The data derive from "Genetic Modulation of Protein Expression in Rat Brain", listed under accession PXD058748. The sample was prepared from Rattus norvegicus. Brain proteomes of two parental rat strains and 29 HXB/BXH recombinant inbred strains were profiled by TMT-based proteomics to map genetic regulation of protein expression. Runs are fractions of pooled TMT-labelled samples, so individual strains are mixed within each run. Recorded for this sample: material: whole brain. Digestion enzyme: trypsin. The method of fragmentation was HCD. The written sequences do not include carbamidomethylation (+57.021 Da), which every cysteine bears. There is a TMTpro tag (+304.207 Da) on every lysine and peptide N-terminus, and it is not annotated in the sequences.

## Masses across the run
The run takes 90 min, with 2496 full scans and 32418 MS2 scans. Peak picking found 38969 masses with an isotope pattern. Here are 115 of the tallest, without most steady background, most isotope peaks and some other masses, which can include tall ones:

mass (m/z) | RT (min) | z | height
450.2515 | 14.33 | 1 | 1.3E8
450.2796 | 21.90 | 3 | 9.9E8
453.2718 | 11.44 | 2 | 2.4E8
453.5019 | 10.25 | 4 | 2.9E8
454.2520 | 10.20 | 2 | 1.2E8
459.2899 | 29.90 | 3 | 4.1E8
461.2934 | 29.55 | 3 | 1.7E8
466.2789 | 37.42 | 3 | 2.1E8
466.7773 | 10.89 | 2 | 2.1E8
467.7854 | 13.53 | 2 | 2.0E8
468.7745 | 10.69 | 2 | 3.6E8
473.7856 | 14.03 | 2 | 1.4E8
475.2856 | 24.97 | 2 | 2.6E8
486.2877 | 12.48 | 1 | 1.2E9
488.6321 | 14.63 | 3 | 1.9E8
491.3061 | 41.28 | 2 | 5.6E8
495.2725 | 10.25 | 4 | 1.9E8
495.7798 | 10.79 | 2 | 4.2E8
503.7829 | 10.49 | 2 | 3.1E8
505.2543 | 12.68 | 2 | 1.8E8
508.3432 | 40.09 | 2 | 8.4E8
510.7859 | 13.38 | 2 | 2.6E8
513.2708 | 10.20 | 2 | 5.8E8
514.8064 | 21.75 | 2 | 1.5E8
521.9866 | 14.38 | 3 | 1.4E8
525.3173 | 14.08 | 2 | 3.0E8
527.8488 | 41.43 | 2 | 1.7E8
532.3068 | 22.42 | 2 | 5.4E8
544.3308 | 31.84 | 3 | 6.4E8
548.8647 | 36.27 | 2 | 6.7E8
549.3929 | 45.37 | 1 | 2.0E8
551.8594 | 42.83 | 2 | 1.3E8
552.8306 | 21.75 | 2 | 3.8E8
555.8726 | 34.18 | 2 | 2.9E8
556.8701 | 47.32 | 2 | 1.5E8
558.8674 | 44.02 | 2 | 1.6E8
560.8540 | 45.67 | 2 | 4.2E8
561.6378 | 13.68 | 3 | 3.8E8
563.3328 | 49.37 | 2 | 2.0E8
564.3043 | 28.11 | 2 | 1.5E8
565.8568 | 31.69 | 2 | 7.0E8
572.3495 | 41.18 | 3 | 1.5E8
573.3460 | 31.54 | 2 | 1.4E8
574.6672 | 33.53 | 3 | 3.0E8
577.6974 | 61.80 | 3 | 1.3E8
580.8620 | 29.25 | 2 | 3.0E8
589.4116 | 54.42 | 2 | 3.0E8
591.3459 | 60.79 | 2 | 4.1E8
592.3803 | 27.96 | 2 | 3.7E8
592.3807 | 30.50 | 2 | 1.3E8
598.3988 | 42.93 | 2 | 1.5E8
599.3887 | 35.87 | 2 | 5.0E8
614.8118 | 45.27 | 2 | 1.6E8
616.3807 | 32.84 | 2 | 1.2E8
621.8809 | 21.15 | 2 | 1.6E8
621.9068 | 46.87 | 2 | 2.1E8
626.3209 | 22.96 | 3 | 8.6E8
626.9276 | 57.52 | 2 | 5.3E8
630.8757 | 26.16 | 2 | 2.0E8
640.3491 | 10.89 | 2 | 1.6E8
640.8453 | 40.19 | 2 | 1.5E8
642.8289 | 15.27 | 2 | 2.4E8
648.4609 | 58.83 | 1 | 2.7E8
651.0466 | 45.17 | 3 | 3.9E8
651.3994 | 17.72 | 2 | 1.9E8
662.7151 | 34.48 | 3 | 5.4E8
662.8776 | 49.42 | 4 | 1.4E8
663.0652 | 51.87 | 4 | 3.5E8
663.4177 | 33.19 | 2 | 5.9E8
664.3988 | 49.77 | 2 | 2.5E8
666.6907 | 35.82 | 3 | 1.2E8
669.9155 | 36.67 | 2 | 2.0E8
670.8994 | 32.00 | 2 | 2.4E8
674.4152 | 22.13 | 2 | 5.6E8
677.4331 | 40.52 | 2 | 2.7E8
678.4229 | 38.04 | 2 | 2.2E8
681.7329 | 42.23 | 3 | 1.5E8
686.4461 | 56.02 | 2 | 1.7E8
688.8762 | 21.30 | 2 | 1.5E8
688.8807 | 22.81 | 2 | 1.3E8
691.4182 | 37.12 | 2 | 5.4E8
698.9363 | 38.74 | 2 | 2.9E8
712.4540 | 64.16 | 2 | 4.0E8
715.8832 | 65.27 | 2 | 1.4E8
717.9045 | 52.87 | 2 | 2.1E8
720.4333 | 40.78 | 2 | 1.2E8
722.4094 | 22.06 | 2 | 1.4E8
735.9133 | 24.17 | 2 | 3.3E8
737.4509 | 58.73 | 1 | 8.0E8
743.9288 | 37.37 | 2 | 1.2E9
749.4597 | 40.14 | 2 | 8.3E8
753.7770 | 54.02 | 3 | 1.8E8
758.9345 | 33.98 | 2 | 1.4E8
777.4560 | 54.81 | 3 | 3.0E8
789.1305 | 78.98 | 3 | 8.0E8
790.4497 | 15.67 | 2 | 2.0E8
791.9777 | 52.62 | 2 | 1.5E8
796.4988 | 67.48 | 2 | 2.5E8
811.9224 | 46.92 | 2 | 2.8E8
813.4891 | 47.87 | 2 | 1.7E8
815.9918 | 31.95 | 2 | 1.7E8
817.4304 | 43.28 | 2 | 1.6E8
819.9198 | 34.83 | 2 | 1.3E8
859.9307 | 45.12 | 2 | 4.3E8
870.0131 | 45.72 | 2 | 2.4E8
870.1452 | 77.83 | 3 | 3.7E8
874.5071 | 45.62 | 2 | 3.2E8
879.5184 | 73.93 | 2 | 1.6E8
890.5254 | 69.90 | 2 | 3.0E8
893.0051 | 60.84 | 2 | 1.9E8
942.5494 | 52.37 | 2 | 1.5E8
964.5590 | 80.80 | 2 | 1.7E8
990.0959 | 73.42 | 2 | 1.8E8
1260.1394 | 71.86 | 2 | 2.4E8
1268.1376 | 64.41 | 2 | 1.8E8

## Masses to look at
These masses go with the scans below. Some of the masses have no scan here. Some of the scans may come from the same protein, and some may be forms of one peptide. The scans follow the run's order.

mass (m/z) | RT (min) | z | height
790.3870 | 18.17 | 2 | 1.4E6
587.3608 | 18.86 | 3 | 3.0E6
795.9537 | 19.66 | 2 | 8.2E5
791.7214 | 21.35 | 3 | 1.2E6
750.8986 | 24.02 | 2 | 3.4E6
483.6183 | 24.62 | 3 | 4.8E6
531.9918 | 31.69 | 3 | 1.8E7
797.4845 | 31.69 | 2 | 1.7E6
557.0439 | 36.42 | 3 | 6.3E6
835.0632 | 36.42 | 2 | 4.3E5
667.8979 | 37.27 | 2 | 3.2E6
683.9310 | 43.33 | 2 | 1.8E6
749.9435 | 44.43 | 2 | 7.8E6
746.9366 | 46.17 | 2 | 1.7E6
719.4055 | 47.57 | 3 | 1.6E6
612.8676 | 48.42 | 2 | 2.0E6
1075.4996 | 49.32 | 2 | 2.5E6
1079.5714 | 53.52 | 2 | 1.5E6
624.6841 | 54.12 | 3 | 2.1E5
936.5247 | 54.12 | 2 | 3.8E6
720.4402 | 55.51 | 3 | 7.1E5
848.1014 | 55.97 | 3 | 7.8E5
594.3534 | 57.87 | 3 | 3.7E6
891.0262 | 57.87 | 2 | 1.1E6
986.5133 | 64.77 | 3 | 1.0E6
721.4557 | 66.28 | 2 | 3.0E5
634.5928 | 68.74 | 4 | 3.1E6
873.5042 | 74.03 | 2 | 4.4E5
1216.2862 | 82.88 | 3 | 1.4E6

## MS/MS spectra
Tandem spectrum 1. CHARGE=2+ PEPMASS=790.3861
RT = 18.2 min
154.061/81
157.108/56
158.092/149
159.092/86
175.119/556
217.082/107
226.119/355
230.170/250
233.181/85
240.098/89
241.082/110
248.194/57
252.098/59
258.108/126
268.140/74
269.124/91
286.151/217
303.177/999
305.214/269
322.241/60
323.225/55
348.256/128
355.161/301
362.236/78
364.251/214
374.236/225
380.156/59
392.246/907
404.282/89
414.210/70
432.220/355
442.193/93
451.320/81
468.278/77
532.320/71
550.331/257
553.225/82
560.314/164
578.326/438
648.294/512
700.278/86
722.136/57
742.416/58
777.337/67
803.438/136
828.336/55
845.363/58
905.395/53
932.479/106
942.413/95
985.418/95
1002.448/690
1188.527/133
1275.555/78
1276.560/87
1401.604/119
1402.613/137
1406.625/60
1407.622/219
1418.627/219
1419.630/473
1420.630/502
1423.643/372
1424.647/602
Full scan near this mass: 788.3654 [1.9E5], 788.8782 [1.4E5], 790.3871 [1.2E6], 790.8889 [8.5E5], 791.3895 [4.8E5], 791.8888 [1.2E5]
Best candidate: SWPQESEEQR (confidence 0.99)
Peak labels: 175.119 -> y1; 303.177 -> y2; 432.220 -> y3; 648.294 -> y5; 777.337 -> y6; 905.395 -> y7; 1002.448 -> y8; 1188.527 -> y9; 392.246 -> b1; 578.326 -> b2; 803.438 -> b4; 932.479 -> b5; 157.108 -> y1-H2O; 158.092 -> y1-NH3; 286.151 -> y2-NH3; 414.210 -> y3-H2O; 985.418 -> y8-NH3; 560.314 -> b2-H2O; 364.251 -> a1; 550.331 -> a2; 217.082 -> int. ES; 226.119 -> int. PQ; 240.098 -> int. QE-H2O; 258.108 -> int. QE; 355.161 -> int. PQE; 442.193 -> int. PQES; 700.278 -> int. PQESEE; 159.092 -> W immonium; 305.214 -> whole tag

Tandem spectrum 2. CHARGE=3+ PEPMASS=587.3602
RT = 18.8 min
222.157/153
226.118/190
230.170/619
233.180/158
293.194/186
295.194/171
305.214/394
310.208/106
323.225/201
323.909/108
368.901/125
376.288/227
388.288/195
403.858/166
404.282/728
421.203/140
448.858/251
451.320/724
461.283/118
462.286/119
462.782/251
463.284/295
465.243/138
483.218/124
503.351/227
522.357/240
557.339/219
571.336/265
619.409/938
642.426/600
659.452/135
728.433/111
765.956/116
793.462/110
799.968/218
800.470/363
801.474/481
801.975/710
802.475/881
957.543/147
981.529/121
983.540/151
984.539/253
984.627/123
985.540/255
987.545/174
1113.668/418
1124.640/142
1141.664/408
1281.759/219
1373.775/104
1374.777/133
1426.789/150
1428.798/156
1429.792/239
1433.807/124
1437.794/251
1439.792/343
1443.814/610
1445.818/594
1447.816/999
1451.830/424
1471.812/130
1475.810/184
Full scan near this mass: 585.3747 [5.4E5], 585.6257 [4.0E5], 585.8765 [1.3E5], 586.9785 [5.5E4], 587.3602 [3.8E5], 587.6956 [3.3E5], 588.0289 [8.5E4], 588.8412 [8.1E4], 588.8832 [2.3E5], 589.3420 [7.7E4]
Best candidate: VVRPQGAEPAK (confidence 0.99)
Peak labels: 451.320 -> y1; 522.357 -> y2; 619.409 -> y3; 310.208 -> y3^2; 404.282 -> b1; 503.351 -> b2; 659.452 -> b3; 1141.664 -> b8; 571.336 -> b8^2; 801.474 -> y5-H2O; 987.545 -> y7-NH3; 642.426 -> b3-NH3; 462.286 -> b6-H2O^2; 462.782 -> b6-NH3^2; 1124.640 -> b8-NH3; 376.288 -> a1; 1113.668 -> a8; 483.218 -> int. PQGAE; 305.214 -> whole tag; 463.284 -> b6-NH3^2+i

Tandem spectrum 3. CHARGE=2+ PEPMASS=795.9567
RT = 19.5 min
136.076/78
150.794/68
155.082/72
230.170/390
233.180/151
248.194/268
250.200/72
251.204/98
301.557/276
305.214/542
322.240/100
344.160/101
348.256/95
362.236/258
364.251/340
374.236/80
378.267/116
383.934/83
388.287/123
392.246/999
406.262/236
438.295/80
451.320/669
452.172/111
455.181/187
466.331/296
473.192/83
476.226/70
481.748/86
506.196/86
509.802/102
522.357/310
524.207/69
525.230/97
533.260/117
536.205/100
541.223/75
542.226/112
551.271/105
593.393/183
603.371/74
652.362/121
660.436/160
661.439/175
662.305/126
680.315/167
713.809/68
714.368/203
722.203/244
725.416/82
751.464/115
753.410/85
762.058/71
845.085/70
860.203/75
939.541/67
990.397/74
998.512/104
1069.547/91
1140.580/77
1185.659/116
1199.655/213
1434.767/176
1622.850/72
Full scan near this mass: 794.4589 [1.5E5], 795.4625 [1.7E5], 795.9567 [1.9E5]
Best candidate: SPYTSGTAAK (confidence 0.98)
Peak labels: 451.320 -> y1; 522.357 -> y2; 593.393 -> y3; 751.464 -> y5; 939.541 -> y7; 1199.655 -> y9; 392.246 -> b1; 652.362 -> b3; 753.410 -> b4; 998.512 -> b7; 1069.547 -> b8; 1140.580 -> b9; 364.251 -> a1; 725.416 -> a4; 136.076 -> Y immonium; 305.214 -> whole tag

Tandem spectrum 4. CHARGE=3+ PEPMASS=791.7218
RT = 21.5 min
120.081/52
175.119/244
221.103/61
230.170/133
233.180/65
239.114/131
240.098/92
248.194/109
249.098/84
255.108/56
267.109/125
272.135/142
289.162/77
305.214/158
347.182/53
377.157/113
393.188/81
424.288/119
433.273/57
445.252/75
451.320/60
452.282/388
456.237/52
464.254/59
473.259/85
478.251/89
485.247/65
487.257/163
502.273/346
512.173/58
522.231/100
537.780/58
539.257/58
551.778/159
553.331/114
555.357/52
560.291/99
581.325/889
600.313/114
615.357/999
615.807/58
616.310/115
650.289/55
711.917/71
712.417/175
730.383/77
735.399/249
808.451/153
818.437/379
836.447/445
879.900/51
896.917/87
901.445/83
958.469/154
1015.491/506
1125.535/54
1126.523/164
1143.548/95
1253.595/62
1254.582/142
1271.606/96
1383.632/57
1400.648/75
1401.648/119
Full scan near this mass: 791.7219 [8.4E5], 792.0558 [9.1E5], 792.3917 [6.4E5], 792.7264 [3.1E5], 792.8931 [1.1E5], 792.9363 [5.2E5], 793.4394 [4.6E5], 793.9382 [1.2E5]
Best candidate: FEPGTHEQQGGGNDIGGVNR (confidence 0.99)
Peak labels: 175.119 -> y1; 289.162 -> y2; 445.252 -> y4; 502.273 -> y5; 615.357 -> y6; 730.383 -> y7; 901.445 -> y9; 958.469 -> y10; 1015.491 -> y11; 1143.548 -> y12; 1271.606 -> y13; 1400.648 -> y14; 896.917 -> y18^2; 452.282 -> b1; 581.325 -> b2; 735.399 -> b4; 836.447 -> b5; 487.257 -> b6^2; 551.778 -> b7^2; 615.807 -> b8^2; 879.900 -> b14^2; 272.135 -> y2-NH3; 485.247 -> y5-NH3; 1125.535 -> y12-H2O; 1126.523 -> y12-NH3; 1253.595 -> y13-H2O; 1254.582 -> y13-NH3; 1383.632 -> y14-NH3; 818.437 -> b5-H2O; 478.251 -> b6-H2O^2; 424.288 -> a1; 553.331 -> a2; 808.451 -> a5; 221.103 -> int. TH-H2O; 239.114 -> int. TH; 249.098 -> int. HE-H2O; 267.109 -> int. HE; 393.188 -> int. PGTH; 522.231 -> int. PGTHE; 650.289 -> int. PGTHEQ; 120.081 -> F immonium; 305.214 -> whole tag; 1401.648 -> y14+i

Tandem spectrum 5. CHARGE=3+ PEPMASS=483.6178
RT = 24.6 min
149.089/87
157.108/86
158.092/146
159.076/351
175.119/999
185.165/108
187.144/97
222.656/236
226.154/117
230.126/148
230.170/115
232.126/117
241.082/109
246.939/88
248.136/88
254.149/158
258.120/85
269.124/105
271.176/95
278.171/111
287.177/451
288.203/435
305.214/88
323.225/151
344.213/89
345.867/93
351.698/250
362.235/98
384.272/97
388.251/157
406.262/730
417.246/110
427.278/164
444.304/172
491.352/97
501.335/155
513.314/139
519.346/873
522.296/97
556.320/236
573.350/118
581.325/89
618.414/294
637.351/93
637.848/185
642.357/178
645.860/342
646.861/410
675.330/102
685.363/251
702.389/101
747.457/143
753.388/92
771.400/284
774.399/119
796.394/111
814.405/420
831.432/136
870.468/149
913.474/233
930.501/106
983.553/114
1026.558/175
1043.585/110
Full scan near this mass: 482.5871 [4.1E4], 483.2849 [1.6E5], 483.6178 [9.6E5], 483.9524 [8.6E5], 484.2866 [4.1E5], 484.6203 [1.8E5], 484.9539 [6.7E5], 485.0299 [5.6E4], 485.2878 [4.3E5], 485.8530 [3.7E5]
Best candidate: TLVEEERLR (confidence 0.99)
Peak labels: 175.119 -> y1; 288.203 -> y2; 444.304 -> y3; 222.656 -> y3^2; 573.350 -> y4; 287.177 -> y4^2; 702.389 -> y5; 351.698 -> y5^2; 831.432 -> y6; 930.501 -> y7; 1043.585 -> y8; 522.296 -> y8^2; 406.262 -> b1; 519.346 -> b2; 618.414 -> b3; 747.457 -> b4; 581.325 -> b7^2; 157.108 -> y1-H2O; 158.092 -> y1-NH3; 271.176 -> y2-NH3; 427.278 -> y3-NH3; 556.320 -> y4-NH3; 278.171 -> y4-H2O^2; 685.363 -> y5-NH3; 814.405 -> y6-NH3; 913.474 -> y7-NH3; 1026.558 -> y8-NH3; 501.335 -> b2-H2O; 491.352 -> a2; 305.214 -> whole tag

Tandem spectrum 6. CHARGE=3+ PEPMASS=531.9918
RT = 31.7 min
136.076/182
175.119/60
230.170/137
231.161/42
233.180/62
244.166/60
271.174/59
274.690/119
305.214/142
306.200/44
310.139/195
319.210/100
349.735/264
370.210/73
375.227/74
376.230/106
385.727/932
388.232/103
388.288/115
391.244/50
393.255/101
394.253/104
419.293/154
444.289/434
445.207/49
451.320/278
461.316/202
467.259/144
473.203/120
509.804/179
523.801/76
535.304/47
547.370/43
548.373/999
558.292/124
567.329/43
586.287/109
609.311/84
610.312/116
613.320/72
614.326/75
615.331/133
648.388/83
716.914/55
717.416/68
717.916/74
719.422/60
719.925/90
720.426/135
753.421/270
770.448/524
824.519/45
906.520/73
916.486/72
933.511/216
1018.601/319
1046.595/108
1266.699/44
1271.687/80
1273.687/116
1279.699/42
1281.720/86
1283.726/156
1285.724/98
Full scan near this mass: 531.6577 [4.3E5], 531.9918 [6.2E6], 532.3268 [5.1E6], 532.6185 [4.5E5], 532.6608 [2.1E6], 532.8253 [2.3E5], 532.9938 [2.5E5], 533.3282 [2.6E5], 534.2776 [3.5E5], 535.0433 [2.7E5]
Best candidate: RPPDYIPK (confidence 0.98)
Peak labels: 451.320 -> y1; 548.373 -> y2; 274.690 -> y2^2; 824.519 -> y4; 567.329 -> y7^2; 461.316 -> b1; 231.161 -> b1^2; 770.448 -> b4; 385.727 -> b4^2; 933.511 -> b5; 467.259 -> b5^2; 1046.595 -> b6; 523.801 -> b6^2; 271.174 -> b2-NH3^2; 319.210 -> b3-H2O^2; 753.421 -> b4-NH3; 916.486 -> b5-NH3; 1018.601 -> a6; 310.139 -> int. PPD; 473.203 -> int. PPDY; 586.287 -> int. PPDYI; 136.076 -> Y immonium; 305.214 -> whole tag

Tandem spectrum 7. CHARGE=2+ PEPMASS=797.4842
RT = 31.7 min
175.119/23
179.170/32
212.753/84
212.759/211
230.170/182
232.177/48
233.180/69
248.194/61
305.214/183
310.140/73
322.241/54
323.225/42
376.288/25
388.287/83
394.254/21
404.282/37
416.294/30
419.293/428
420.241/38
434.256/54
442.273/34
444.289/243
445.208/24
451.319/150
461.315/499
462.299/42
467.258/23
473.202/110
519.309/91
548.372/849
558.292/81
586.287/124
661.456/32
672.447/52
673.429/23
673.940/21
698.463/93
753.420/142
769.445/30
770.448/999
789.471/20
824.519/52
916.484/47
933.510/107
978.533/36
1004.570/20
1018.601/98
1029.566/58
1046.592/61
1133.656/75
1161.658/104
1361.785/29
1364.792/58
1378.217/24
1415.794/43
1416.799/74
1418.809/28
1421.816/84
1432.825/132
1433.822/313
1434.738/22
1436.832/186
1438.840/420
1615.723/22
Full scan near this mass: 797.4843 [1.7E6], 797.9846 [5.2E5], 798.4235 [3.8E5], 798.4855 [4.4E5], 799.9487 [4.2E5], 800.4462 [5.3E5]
The same neutral mass as scan 6, in a different charge state and at about the same time. The peaks in common include that scan's b1, b4, b5, b5^2, b6, y1, y2 and y4.
Best candidate: RPPDYIPK (confidence 0.95)
Peak labels: 451.319 -> y1; 548.372 -> y2; 661.456 -> y3; 824.519 -> y4; 1133.656 -> y7; 461.315 -> b1; 770.448 -> b4; 933.510 -> b5; 467.258 -> b5^2; 1046.592 -> b6; 753.420 -> b4-NH3; 916.484 -> b5-NH3; 1029.566 -> b6-NH3; 1018.601 -> a6; 310.140 -> int. PPD; 473.202 -> int. PPDY; 586.287 -> int. PPDYI; 305.214 -> whole tag

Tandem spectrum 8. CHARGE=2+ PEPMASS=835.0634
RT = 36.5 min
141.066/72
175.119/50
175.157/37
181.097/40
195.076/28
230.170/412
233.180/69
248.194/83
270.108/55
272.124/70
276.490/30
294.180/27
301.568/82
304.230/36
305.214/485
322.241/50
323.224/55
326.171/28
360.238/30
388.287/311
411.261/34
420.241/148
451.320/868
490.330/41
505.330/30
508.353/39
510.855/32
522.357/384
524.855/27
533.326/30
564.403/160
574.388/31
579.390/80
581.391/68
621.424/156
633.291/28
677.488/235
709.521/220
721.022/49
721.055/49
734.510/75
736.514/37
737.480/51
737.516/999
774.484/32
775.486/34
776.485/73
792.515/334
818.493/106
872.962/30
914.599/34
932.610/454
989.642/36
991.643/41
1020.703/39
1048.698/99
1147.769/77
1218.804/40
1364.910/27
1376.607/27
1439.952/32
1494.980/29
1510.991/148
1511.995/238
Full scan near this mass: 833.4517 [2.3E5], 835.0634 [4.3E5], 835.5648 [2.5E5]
Best candidate: KPTLVAK (confidence 0.90)
Peak labels: 451.320 -> y1; 522.357 -> y2; 621.424 -> y3; 734.510 -> y4; 932.610 -> y6; 737.516 -> b1; 1048.698 -> b4; 524.855 -> b4^2; 1147.769 -> b5; 574.388 -> b5^2; 1218.804 -> b6; 505.330 -> y2-NH3; 914.599 -> y6-H2O; 709.521 -> a1; 1020.703 -> a4; 411.261 -> int. PTLV; 305.214 -> whole tag

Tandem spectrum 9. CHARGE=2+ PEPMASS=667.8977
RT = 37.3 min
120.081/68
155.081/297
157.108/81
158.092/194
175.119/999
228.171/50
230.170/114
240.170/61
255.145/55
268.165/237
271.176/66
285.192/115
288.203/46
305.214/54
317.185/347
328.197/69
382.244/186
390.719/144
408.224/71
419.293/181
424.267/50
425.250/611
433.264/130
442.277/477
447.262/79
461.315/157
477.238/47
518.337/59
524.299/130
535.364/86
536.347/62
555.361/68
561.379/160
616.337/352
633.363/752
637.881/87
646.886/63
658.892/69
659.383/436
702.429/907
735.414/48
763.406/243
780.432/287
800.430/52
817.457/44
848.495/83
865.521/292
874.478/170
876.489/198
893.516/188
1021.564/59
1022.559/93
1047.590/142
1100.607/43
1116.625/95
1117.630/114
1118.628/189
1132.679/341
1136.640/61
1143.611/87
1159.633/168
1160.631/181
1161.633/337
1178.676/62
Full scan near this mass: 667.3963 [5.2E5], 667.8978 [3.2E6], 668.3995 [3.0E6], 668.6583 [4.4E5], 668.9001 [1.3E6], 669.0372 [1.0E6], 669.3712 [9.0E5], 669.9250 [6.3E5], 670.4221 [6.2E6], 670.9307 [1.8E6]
Best candidate: RGDFIPGLR (confidence 0.99)
Peak labels: 175.119 -> y1; 288.203 -> y2; 442.277 -> y4; 555.361 -> y5; 702.429 -> y6; 817.457 -> y7; 874.478 -> y8; 461.315 -> b1; 518.337 -> b2; 633.363 -> b3; 780.432 -> b4; 390.719 -> b4^2; 893.516 -> b5; 447.262 -> b5^2; 1047.590 -> b7; 524.299 -> b7^2; 157.108 -> y1-H2O; 158.092 -> y1-NH3; 271.176 -> y2-NH3; 328.197 -> y3-NH3; 424.267 -> y4-H2O; 425.250 -> y4-NH3; 800.430 -> y7-NH3; 616.337 -> b3-NH3; 763.406 -> b4-NH3; 876.489 -> b5-NH3; 865.521 -> a5; 658.892 -> precursor-H2O^2; 659.383 -> precursor-NH3^2; 155.081 -> int. PG; 268.165 -> int. IPG; 120.081 -> F immonium; 305.214 -> whole tag

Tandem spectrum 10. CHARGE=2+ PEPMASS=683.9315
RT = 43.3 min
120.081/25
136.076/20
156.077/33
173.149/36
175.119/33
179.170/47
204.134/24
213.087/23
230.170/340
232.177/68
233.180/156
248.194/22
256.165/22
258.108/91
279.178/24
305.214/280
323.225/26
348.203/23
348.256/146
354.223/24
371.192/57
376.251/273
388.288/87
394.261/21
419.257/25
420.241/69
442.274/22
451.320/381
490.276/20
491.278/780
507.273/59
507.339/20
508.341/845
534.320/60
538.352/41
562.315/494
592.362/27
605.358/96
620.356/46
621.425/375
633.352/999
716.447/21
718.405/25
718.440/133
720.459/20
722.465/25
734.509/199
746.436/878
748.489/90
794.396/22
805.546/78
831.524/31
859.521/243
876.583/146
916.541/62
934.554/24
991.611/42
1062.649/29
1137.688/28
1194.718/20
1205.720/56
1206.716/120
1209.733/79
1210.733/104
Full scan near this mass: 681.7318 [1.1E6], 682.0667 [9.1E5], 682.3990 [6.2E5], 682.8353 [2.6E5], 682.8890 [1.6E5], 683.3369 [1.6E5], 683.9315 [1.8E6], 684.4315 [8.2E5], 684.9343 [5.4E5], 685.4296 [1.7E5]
Best candidate: ADAALIGK (confidence 0.99)
Peak labels: 451.320 -> y1; 508.341 -> y2; 621.425 -> y3; 734.509 -> y4; 805.546 -> y5; 876.583 -> y6; 991.611 -> y7; 376.251 -> b1; 491.278 -> b2; 562.315 -> b3; 633.352 -> b4; 746.436 -> b5; 859.521 -> b6; 916.541 -> b7; 348.256 -> a1; 534.320 -> a3; 605.358 -> a4; 718.440 -> a5; 831.524 -> a6; 256.165 -> int. AAL; 258.108 -> int. DAA; 371.192 -> int. DAAL; 305.214 -> whole tag

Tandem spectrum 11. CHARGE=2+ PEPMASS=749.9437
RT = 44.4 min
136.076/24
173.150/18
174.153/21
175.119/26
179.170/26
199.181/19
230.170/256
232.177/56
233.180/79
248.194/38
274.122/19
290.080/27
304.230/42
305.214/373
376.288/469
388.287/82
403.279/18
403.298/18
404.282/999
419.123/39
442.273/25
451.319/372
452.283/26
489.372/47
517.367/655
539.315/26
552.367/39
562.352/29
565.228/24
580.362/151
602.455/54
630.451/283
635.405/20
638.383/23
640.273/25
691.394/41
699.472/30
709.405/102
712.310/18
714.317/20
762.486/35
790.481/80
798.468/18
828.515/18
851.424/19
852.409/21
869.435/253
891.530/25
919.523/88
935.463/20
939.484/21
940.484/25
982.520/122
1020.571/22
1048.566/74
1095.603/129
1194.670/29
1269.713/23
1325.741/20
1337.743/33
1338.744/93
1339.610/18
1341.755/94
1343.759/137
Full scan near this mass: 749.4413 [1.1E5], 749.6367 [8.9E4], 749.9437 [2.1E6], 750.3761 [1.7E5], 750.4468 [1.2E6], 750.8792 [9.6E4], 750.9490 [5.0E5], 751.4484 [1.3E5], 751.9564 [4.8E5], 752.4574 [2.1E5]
Best candidate: VLICEEK (confidence 0.99)
Peak labels: 451.319 -> y1; 580.362 -> y2; 709.405 -> y3; 869.435 -> y4; 982.520 -> y5; 1095.603 -> y6; 404.282 -> b1; 517.367 -> b2; 630.451 -> b3; 790.481 -> b4; 919.523 -> b5; 1048.566 -> b6; 562.352 -> y2-H2O; 691.394 -> y3-H2O; 851.424 -> y4-H2O; 852.409 -> y4-NH3; 376.288 -> a1; 489.372 -> a2; 602.455 -> a3; 762.486 -> a4; 891.530 -> a5; 1020.571 -> a6; 274.122 -> int. IC; 290.080 -> int. CE; 419.123 -> int. CEE; 305.214 -> whole tag

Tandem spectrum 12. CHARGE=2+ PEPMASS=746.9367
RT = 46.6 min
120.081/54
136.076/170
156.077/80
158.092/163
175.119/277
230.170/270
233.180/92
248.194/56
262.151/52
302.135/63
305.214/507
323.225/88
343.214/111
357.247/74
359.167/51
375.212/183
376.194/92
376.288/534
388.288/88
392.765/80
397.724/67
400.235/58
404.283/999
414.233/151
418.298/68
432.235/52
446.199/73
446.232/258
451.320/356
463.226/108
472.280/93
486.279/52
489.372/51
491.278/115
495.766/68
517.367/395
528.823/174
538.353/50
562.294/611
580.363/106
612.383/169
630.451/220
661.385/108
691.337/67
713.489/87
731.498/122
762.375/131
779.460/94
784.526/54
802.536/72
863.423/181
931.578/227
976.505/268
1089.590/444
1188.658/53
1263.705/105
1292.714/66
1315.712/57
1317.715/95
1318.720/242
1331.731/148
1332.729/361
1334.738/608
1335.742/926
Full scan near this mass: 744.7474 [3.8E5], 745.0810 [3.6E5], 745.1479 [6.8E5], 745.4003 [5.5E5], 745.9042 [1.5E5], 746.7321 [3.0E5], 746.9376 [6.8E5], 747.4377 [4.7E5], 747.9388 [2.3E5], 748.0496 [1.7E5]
Best candidate: VILTAEVSGGSR (confidence 0.99)
Peak labels: 175.119 -> y1; 262.151 -> y2; 376.194 -> y4; 463.226 -> y5; 562.294 -> y6; 691.337 -> y7; 762.375 -> y8; 863.423 -> y9; 976.505 -> y10; 1089.590 -> y11; 404.283 -> b1; 517.367 -> b2; 630.451 -> b3; 731.498 -> b4; 802.536 -> b5; 931.578 -> b6; 158.092 -> y1-NH3; 359.167 -> y4-NH3; 446.199 -> y5-NH3; 713.489 -> b4-H2O; 784.526 -> b5-H2O; 376.288 -> a1; 489.372 -> a2; 302.135 -> int. TAE; 305.214 -> whole tag

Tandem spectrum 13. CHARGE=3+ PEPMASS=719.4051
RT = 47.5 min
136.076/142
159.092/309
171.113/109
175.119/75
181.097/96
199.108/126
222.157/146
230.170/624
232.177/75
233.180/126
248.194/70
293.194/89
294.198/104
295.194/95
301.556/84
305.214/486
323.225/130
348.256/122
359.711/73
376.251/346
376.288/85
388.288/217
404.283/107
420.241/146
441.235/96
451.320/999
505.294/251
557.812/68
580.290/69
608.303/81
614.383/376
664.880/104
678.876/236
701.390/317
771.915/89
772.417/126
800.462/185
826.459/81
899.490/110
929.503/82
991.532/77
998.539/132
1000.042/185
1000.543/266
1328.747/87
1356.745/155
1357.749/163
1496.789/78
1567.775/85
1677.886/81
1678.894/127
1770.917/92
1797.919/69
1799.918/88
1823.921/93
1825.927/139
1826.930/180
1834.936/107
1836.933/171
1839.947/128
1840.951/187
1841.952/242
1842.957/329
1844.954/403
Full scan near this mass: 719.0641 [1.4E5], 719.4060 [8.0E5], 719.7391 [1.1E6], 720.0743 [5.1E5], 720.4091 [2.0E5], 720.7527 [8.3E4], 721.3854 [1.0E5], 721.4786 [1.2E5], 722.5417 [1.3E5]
Best candidate: AEGRPTPTIEWYK (confidence 0.99)
Peak labels: 451.320 -> y1; 614.383 -> y2; 800.462 -> y3; 929.503 -> y4; 826.459 -> y11^2; 376.251 -> b1; 505.294 -> b2; 359.711 -> b4^2; 557.812 -> b8^2; 1356.745 -> b10; 678.876 -> b10^2; 771.915 -> b11^2; 701.390 -> b4-NH3; 899.490 -> b6-NH3; 348.256 -> a1; 1328.747 -> a10; 441.235 -> int. PTIE; 136.076 -> Y immonium; 159.092 -> W immonium; 305.214 -> whole tag; 772.417 -> b11^2+i; 1357.749 -> b10+i

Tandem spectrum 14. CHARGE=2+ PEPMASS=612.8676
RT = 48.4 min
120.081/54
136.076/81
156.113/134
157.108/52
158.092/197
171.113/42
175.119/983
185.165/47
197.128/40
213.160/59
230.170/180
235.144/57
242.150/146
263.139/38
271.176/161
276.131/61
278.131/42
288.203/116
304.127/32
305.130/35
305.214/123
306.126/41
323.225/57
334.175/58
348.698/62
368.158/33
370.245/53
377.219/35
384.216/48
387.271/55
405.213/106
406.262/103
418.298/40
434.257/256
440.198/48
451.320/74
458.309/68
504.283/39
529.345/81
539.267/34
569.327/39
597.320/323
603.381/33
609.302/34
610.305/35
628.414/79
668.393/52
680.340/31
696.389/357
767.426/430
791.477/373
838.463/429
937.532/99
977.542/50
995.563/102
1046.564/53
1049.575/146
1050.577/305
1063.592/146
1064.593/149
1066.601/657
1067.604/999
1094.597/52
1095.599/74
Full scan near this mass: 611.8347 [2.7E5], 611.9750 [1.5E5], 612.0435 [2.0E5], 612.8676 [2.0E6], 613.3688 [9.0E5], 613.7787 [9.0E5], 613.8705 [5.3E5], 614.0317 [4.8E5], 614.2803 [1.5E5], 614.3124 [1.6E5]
Best candidate: EYVAAVLR (confidence 0.99)
Peak labels: 175.119 -> y1; 288.203 -> y2; 387.271 -> y3; 458.309 -> y4; 529.345 -> y5; 628.414 -> y6; 791.477 -> y7; 434.257 -> b1; 597.320 -> b2; 696.389 -> b3; 767.426 -> b4; 838.463 -> b5; 937.532 -> b6; 157.108 -> y1-H2O; 158.092 -> y1-NH3; 271.176 -> y2-NH3; 370.245 -> y3-NH3; 406.262 -> a1; 569.327 -> a2; 668.393 -> a3; 171.113 -> int. VA; 185.165 -> int. VL-CO; 213.160 -> int. VL; 235.144 -> int. YV-CO; 242.150 -> int. VAA; 263.139 -> int. YV; 334.175 -> int. YVA; 405.213 -> int. YVAA; 136.076 -> Y immonium; 305.214 -> whole tag

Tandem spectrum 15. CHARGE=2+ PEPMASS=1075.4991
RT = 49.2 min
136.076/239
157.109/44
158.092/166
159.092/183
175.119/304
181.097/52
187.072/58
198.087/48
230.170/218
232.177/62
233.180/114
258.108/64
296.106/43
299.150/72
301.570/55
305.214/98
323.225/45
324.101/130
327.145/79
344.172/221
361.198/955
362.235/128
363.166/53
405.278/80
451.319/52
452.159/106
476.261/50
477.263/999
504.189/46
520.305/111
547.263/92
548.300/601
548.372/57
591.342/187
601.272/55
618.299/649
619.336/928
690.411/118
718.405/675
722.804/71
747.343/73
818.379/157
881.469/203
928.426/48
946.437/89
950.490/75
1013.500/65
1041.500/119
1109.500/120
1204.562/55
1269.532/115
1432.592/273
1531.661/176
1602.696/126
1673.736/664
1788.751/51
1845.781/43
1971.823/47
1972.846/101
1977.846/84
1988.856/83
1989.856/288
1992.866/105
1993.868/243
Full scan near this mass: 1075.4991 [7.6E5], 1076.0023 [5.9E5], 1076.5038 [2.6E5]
Best candidate: GDAAVYCYQAEAGEWR (confidence 0.99)
Peak labels: 175.119 -> y1; 361.198 -> y2; 547.263 -> y4; 618.299 -> y5; 747.343 -> y6; 818.379 -> y7; 946.437 -> y8; 1109.500 -> y9; 1269.532 -> y10; 1432.592 -> y11; 1531.661 -> y12; 1602.696 -> y13; 1673.736 -> y14; 1788.751 -> y15; 362.235 -> b1; 477.263 -> b2; 548.300 -> b3; 619.336 -> b4; 718.405 -> b5; 881.469 -> b6; 1041.500 -> b7; 1204.562 -> b8; 157.109 -> y1-H2O; 158.092 -> y1-NH3; 344.172 -> y2-NH3; 601.272 -> y5-NH3; 928.426 -> y8-H2O; 520.305 -> a3; 591.342 -> a4; 690.411 -> a5; 1013.500 -> a7; 187.072 -> int. DA; 258.108 -> int. DAA; 296.106 -> int. YC-CO; 324.101 -> int. YC; 363.166 -> int. YQA; 452.159 -> int. CYQ; 136.076 -> Y immonium; 159.092 -> W immonium; 305.214 -> whole tag

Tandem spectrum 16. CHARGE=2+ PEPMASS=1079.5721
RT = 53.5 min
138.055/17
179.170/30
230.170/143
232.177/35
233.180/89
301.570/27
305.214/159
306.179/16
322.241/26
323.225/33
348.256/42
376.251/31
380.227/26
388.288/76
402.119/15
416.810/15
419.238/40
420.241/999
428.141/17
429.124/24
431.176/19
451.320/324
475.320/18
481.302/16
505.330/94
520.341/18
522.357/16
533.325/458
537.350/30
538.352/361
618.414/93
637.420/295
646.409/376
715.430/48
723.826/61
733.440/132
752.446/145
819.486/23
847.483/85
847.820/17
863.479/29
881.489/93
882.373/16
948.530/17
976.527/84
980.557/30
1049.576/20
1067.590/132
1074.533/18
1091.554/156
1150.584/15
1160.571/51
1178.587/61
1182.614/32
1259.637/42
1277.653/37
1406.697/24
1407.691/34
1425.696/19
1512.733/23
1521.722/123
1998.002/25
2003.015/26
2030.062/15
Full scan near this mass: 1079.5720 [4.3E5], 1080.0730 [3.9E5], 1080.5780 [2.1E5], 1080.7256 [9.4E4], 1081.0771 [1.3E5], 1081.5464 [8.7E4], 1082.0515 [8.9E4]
Best candidate: DLLSNEDSVEDVSK (confidence 0.99)
Peak labels: 451.320 -> y1; 538.352 -> y2; 637.420 -> y3; 752.446 -> y4; 881.489 -> y5; 980.557 -> y6; 1067.590 -> y7; 1182.614 -> y8; 1425.696 -> y10; 1512.733 -> y11; 420.241 -> b1; 533.325 -> b2; 646.409 -> b3; 733.440 -> b4; 847.483 -> b5; 976.527 -> b6; 1091.554 -> b7; 1178.587 -> b8; 1277.653 -> b9; 1406.697 -> b10; 1521.722 -> b11; 520.341 -> y2-H2O; 863.479 -> y5-H2O; 1049.576 -> y7-H2O; 1407.691 -> y10-H2O; 715.430 -> b4-H2O; 1074.533 -> b7-NH3; 1160.571 -> b8-H2O; 1259.637 -> b9-H2O; 505.330 -> a2; 618.414 -> a3; 819.486 -> a5; 948.530 -> a6; 1150.584 -> a8; 431.176 -> int. EDSV; 305.214 -> whole tag

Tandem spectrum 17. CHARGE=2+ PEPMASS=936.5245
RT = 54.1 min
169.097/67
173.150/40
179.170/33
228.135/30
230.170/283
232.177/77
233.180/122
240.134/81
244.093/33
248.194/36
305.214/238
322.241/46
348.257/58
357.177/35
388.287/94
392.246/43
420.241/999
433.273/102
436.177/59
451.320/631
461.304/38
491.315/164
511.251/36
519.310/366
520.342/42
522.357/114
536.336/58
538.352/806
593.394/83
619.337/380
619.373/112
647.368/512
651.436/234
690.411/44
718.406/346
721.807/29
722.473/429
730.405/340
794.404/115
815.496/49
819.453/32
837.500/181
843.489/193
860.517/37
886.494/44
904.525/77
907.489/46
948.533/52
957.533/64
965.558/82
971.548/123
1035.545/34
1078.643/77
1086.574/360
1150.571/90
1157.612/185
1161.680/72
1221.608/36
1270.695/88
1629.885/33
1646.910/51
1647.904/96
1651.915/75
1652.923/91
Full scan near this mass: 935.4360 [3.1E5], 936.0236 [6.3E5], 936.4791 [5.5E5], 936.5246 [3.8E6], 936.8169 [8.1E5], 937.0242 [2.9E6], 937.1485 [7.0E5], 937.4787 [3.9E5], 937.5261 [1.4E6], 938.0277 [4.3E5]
Best candidate: DVQM[+15.9949]LQDAISK (confidence 0.99)
Peak labels: 451.320 -> y1; 538.352 -> y2; 651.436 -> y3; 722.473 -> y4; 837.500 -> y5; 965.558 -> y6; 1078.643 -> y7; 420.241 -> b1; 519.310 -> b2; 647.368 -> b3; 794.404 -> b4; 907.489 -> b5; 1035.545 -> b6; 1150.571 -> b7; 1221.608 -> b8; 520.342 -> y2-H2O; 948.533 -> y6-NH3; 1161.680 -> y8-CH4SO; 730.405 -> b4-CH4SO; 843.489 -> b5-CH4SO; 971.548 -> b6-CH4SO; 1086.574 -> b7-CH4SO; 1157.612 -> b8-CH4SO; 1270.695 -> b9-CH4SO; 392.246 -> a1; 491.315 -> a2; 619.373 -> a3; 904.525 -> precursor-CH4SO^2; 228.135 -> int. VQ; 244.093 -> int. QD; 357.177 -> int. LQD; 305.214 -> whole tag

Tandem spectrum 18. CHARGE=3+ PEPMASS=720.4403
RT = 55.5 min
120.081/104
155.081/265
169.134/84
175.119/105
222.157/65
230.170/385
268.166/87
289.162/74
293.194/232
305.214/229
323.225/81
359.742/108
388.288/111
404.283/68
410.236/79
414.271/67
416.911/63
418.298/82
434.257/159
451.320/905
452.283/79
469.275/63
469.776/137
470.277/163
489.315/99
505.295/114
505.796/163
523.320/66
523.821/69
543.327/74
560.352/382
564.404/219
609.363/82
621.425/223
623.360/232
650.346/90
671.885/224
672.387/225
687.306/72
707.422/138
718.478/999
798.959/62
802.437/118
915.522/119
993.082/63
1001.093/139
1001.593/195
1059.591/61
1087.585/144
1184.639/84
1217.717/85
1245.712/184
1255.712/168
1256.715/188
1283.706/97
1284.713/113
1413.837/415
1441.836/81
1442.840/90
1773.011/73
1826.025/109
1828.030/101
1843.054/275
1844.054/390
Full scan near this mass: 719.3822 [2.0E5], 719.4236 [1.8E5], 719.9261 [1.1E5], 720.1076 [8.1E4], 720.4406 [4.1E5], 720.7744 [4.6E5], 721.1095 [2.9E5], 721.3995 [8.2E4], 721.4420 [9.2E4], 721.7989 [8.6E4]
Best candidate: ETQRLLAEPVPGIK (confidence 0.99)
Peak labels: 451.320 -> y1; 564.404 -> y2; 621.425 -> y3; 718.478 -> y4; 359.742 -> y4^2; 434.257 -> b1; 410.236 -> b4^2; 523.320 -> b6^2; 1245.712 -> b8; 623.360 -> b8^2; 671.885 -> b9^2; 1441.836 -> b10; 802.437 -> b4-NH3; 915.522 -> b5-NH3; 1217.717 -> a8; 1413.837 -> a10; 268.166 -> int. PGI; 305.214 -> whole tag; 523.821 -> b6^2+i; 672.387 -> b9^2+i; 1442.840 -> b10+i

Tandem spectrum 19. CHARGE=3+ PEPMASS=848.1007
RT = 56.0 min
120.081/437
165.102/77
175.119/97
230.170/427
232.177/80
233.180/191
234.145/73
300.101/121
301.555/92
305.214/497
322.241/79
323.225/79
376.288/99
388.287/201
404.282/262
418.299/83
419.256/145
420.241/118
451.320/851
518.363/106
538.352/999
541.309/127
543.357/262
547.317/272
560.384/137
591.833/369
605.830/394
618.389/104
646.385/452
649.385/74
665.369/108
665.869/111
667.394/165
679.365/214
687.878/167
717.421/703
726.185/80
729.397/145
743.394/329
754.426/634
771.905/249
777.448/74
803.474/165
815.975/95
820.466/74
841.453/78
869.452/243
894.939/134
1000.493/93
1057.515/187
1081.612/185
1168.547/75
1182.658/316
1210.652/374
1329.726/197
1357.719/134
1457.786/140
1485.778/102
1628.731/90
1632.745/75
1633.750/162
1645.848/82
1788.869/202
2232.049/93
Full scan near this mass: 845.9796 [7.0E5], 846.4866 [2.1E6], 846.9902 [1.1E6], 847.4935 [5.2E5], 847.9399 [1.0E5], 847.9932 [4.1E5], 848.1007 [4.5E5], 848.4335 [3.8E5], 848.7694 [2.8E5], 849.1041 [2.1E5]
Best candidate: VRPYFNEFQGMDSESK (confidence 0.99)
Peak labels: 451.320 -> y1; 538.352 -> y2; 667.394 -> y3; 754.426 -> y4; 869.452 -> y5; 1000.493 -> y6; 1057.515 -> y7; 404.282 -> b1; 560.384 -> b2; 1081.612 -> b6; 541.309 -> b6^2; 1210.652 -> b7; 605.830 -> b7^2; 1357.719 -> b8; 679.365 -> b8^2; 1485.778 -> b9; 743.394 -> b9^2; 771.905 -> b10^2; 1788.869 -> b12; 894.939 -> b12^2; 649.385 -> y3-H2O; 1168.547 -> y8-NH3; 543.357 -> b2-NH3; 803.474 -> b4-NH3; 376.288 -> a1; 1182.658 -> a7; 1329.726 -> a8; 1457.786 -> a9; 120.081 -> F immonium; 305.214 -> whole tag

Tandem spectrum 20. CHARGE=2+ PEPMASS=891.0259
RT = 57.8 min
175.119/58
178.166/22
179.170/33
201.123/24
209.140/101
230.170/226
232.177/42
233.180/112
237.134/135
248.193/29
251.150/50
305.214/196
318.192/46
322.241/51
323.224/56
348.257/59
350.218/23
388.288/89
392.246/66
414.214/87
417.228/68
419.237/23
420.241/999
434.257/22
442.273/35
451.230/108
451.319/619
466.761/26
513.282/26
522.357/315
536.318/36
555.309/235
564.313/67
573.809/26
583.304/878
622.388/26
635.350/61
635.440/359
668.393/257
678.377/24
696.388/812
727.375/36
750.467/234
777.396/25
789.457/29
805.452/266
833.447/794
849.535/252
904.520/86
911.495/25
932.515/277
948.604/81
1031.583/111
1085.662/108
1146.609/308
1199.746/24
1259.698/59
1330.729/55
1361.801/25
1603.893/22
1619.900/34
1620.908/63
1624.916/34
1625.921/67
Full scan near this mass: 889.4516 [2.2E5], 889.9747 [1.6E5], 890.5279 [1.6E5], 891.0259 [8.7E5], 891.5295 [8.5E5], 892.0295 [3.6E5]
Best candidate: DYIHVVDLAK (confidence 0.99)
Peak labels: 451.319 -> y1; 522.357 -> y2; 635.440 -> y3; 750.467 -> y4; 849.535 -> y5; 948.604 -> y6; 1085.662 -> y7; 1361.801 -> y9; 420.241 -> b1; 583.304 -> b2; 696.388 -> b3; 833.447 -> b4; 932.515 -> b5; 466.761 -> b5^2; 1031.583 -> b6; 1146.609 -> b7; 573.809 -> b7^2; 1259.698 -> b8; 1330.729 -> b9; 678.377 -> b3-H2O; 392.246 -> a1; 555.309 -> a2; 668.393 -> a3; 805.452 -> a4; 904.520 -> a5; 209.140 -> int. HV-CO; 237.134 -> int. HV; 251.150 -> int. IH; 350.218 -> int. IHV; 414.214 -> int. YIH; 451.230 -> int. HVVD; 513.282 -> int. YIHV; 305.214 -> whole tag

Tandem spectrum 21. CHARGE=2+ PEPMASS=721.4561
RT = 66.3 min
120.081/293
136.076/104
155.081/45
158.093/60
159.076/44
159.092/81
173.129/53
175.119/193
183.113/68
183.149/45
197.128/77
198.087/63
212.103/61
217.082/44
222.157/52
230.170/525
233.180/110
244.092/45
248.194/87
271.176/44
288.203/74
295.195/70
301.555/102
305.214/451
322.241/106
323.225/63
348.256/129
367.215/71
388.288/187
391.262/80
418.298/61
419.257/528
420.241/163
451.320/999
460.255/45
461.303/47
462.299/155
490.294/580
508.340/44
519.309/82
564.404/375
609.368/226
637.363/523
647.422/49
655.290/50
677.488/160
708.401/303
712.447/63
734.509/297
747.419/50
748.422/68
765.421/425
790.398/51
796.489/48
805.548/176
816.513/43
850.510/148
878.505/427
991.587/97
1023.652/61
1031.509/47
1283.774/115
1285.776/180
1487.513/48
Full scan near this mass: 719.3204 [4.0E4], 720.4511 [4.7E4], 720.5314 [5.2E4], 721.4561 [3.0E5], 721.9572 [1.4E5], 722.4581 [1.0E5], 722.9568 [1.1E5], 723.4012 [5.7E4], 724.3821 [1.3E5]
Best candidate: NAFAGLLK (confidence 0.99)
Peak labels: 451.320 -> y1; 564.404 -> y2; 677.488 -> y3; 734.509 -> y4; 805.548 -> y5; 1023.652 -> y7; 419.257 -> b1; 490.294 -> b2; 637.363 -> b3; 708.401 -> b4; 765.421 -> b5; 878.505 -> b6; 991.587 -> b7; 391.262 -> a1; 462.299 -> a2; 609.368 -> a3; 850.510 -> a6; 712.447 -> precursor-H2O^2; 120.081 -> F immonium; 305.214 -> whole tag

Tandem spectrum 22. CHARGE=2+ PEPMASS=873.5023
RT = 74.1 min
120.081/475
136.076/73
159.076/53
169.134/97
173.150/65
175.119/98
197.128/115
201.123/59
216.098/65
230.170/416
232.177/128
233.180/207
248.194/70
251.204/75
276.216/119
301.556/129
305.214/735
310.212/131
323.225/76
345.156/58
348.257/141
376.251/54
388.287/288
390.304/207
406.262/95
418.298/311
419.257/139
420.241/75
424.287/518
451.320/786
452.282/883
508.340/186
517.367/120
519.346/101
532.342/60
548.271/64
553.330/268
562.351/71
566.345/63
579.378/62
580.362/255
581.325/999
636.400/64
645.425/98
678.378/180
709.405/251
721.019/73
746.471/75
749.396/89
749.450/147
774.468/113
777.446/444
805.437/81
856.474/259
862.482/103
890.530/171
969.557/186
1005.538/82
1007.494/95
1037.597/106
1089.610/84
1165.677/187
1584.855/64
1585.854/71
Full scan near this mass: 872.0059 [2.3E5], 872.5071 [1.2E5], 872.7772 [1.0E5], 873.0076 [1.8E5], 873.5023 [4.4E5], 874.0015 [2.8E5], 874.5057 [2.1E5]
Best candidate: FEPVLFEEK (confidence 0.99)
Peak labels: 451.320 -> y1; 580.362 -> y2; 709.405 -> y3; 856.474 -> y4; 969.557 -> y5; 1165.677 -> y7; 452.282 -> b1; 581.325 -> b2; 678.378 -> b3; 777.446 -> b4; 890.530 -> b5; 1037.597 -> b6; 562.351 -> y2-H2O; 424.287 -> a1; 553.330 -> a2; 749.450 -> a4; 169.134 -> int. PV-CO; 197.128 -> int. PV; 310.212 -> int. PVL; 120.081 -> F immonium; 305.214 -> whole tag

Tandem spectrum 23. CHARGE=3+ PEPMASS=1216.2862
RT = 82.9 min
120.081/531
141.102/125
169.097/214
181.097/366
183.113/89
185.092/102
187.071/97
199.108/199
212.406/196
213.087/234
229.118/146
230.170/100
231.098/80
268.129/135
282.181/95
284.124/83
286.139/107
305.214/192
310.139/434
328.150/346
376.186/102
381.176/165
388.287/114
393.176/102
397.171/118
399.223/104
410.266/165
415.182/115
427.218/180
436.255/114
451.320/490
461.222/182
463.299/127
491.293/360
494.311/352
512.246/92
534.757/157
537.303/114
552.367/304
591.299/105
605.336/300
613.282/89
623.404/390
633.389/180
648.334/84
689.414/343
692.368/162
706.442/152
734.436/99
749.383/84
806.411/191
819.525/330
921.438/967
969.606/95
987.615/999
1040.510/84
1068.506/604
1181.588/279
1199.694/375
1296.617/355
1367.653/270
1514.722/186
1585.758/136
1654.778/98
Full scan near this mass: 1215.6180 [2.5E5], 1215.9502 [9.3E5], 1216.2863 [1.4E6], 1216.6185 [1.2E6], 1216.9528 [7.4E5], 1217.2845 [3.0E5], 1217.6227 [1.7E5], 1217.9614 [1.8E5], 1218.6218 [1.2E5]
Best candidate: WNSNDFIDAFASPTEVEGVPDPAIM[+15.9949]ATK (confidence 0.90)
Peak labels: 451.320 -> y1; 552.367 -> y2; 623.404 -> y3; 491.293 -> b1; 605.336 -> b2; 692.368 -> b3; 806.411 -> b4; 921.438 -> b5; 1068.506 -> b6; 1181.588 -> b7; 1296.617 -> b8; 1367.653 -> b9; 1514.722 -> b10; 1585.758 -> b11; 706.442 -> y4-CH4SO; 819.525 -> y5-CH4SO; 987.615 -> y7-CH4SO; 1199.694 -> y9-CH4SO; 1654.778 -> b12-H2O; 463.299 -> a1; 1040.510 -> a6; 141.102 -> int. PA-CO; 169.097 -> int. PA; 181.097 -> int. PT-H2O; 185.092 -> int. SP; 187.071 -> int. DA; 199.108 -> int. PT; 213.087 -> int. PD; 229.118 -> int. ID; 231.098 -> int. TE; 268.129 -> int. SPT-H2O; 282.181 -> int. PAI; 284.124 -> int. DPA; 286.139 -> int. SPT; 310.139 -> int. PDP; 328.150 -> int. PTE; 376.186 -> int. DFI; 381.176 -> int. PDPA; 415.182 -> int. SPTE; 427.218 -> int. PTEV; 613.282 -> int. PTEVEG; 120.081 -> F immonium; 305.214 -> whole tag

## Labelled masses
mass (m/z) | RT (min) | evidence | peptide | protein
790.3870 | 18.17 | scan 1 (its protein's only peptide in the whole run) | SWPQESEEQR | Ddrgk1 (rests on one peptide)
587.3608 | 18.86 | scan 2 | VVRPQGAEPAK | Camsap2
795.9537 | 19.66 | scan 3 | SPYTSGTAAK | Afdn
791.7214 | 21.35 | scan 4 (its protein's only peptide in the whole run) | FEPGTHEQQGGGNDIGGVNR | Tmem132b (rests on one peptide)
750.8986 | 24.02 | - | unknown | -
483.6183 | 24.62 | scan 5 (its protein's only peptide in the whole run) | TLVEEERLR | Srcin1 (rests on one peptide)
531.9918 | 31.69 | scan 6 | RPPDYIPK | Afdn
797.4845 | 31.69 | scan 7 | RPPDYIPK | Afdn
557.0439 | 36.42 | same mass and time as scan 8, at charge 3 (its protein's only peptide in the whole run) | KPTLVAK | Pycr3 (rests on one peptide)
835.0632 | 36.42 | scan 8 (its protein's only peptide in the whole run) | KPTLVAK | Pycr3 (rests on one peptide)
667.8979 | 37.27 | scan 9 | RGDFIPGLR | Pdha1
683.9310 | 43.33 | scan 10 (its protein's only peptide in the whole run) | ADAALIGK | Tanc1 (rests on one peptide)
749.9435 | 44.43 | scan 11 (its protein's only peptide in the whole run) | VLICEEK | Wdr48 (rests on one peptide)
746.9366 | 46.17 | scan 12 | VILTAEVSGGSR | Sort1
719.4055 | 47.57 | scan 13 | AEGRPTPTIEWYK | Robo2
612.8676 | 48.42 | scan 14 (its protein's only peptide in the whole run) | EYVAAVLR | Vps11 (rests on one peptide)
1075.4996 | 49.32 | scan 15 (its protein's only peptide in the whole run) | GDAAVYCYQAEAGEWR | Kbtbd11 (rests on one peptide)
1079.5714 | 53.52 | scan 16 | DLLSNEDSVEDVSK | Slc6a15
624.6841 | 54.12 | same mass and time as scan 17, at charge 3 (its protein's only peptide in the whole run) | DVQM[+15.9949]LQDAISK | Cdc37 (rests on one peptide)
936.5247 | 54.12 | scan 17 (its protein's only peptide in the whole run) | DVQM[+15.9949]LQDAISK | Cdc37 (rests on one peptide)
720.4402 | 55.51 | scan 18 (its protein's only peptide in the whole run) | ETQRLLAEPVPGIK | Ube2n (rests on one peptide)
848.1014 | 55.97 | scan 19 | VRPYFNEFQGMDSESK | Robo2
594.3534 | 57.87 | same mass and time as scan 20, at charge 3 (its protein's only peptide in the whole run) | DYIHVVDLAK | Gale (rests on one peptide)
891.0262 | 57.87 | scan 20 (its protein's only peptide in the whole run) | DYIHVVDLAK | Gale (rests on one peptide)
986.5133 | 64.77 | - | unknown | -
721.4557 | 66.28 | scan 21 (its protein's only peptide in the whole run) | NAFAGLLK | Lrrtm4 (rests on one peptide)
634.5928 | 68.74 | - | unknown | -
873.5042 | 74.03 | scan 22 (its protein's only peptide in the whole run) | FEPVLFEEK | Kcnj12 (rests on one peptide)
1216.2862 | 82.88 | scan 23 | WNSNDFIDAFASPTEVEGVPDPAIM[+15.9949]ATK | Pitpnm1

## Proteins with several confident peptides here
- Scans 3, 6 and 7: 2 peptides of Afadin (Afdn, O35889). These scans cover residues 346-353 and 1194-1203 of its 1829 residues.
- Scans 13 and 19: 2 peptides of Roundabout guidance receptor 2 (Robo2, A0ABK0LCL0). These scans cover residues 54-66 and 712-727 of its 1554 residues.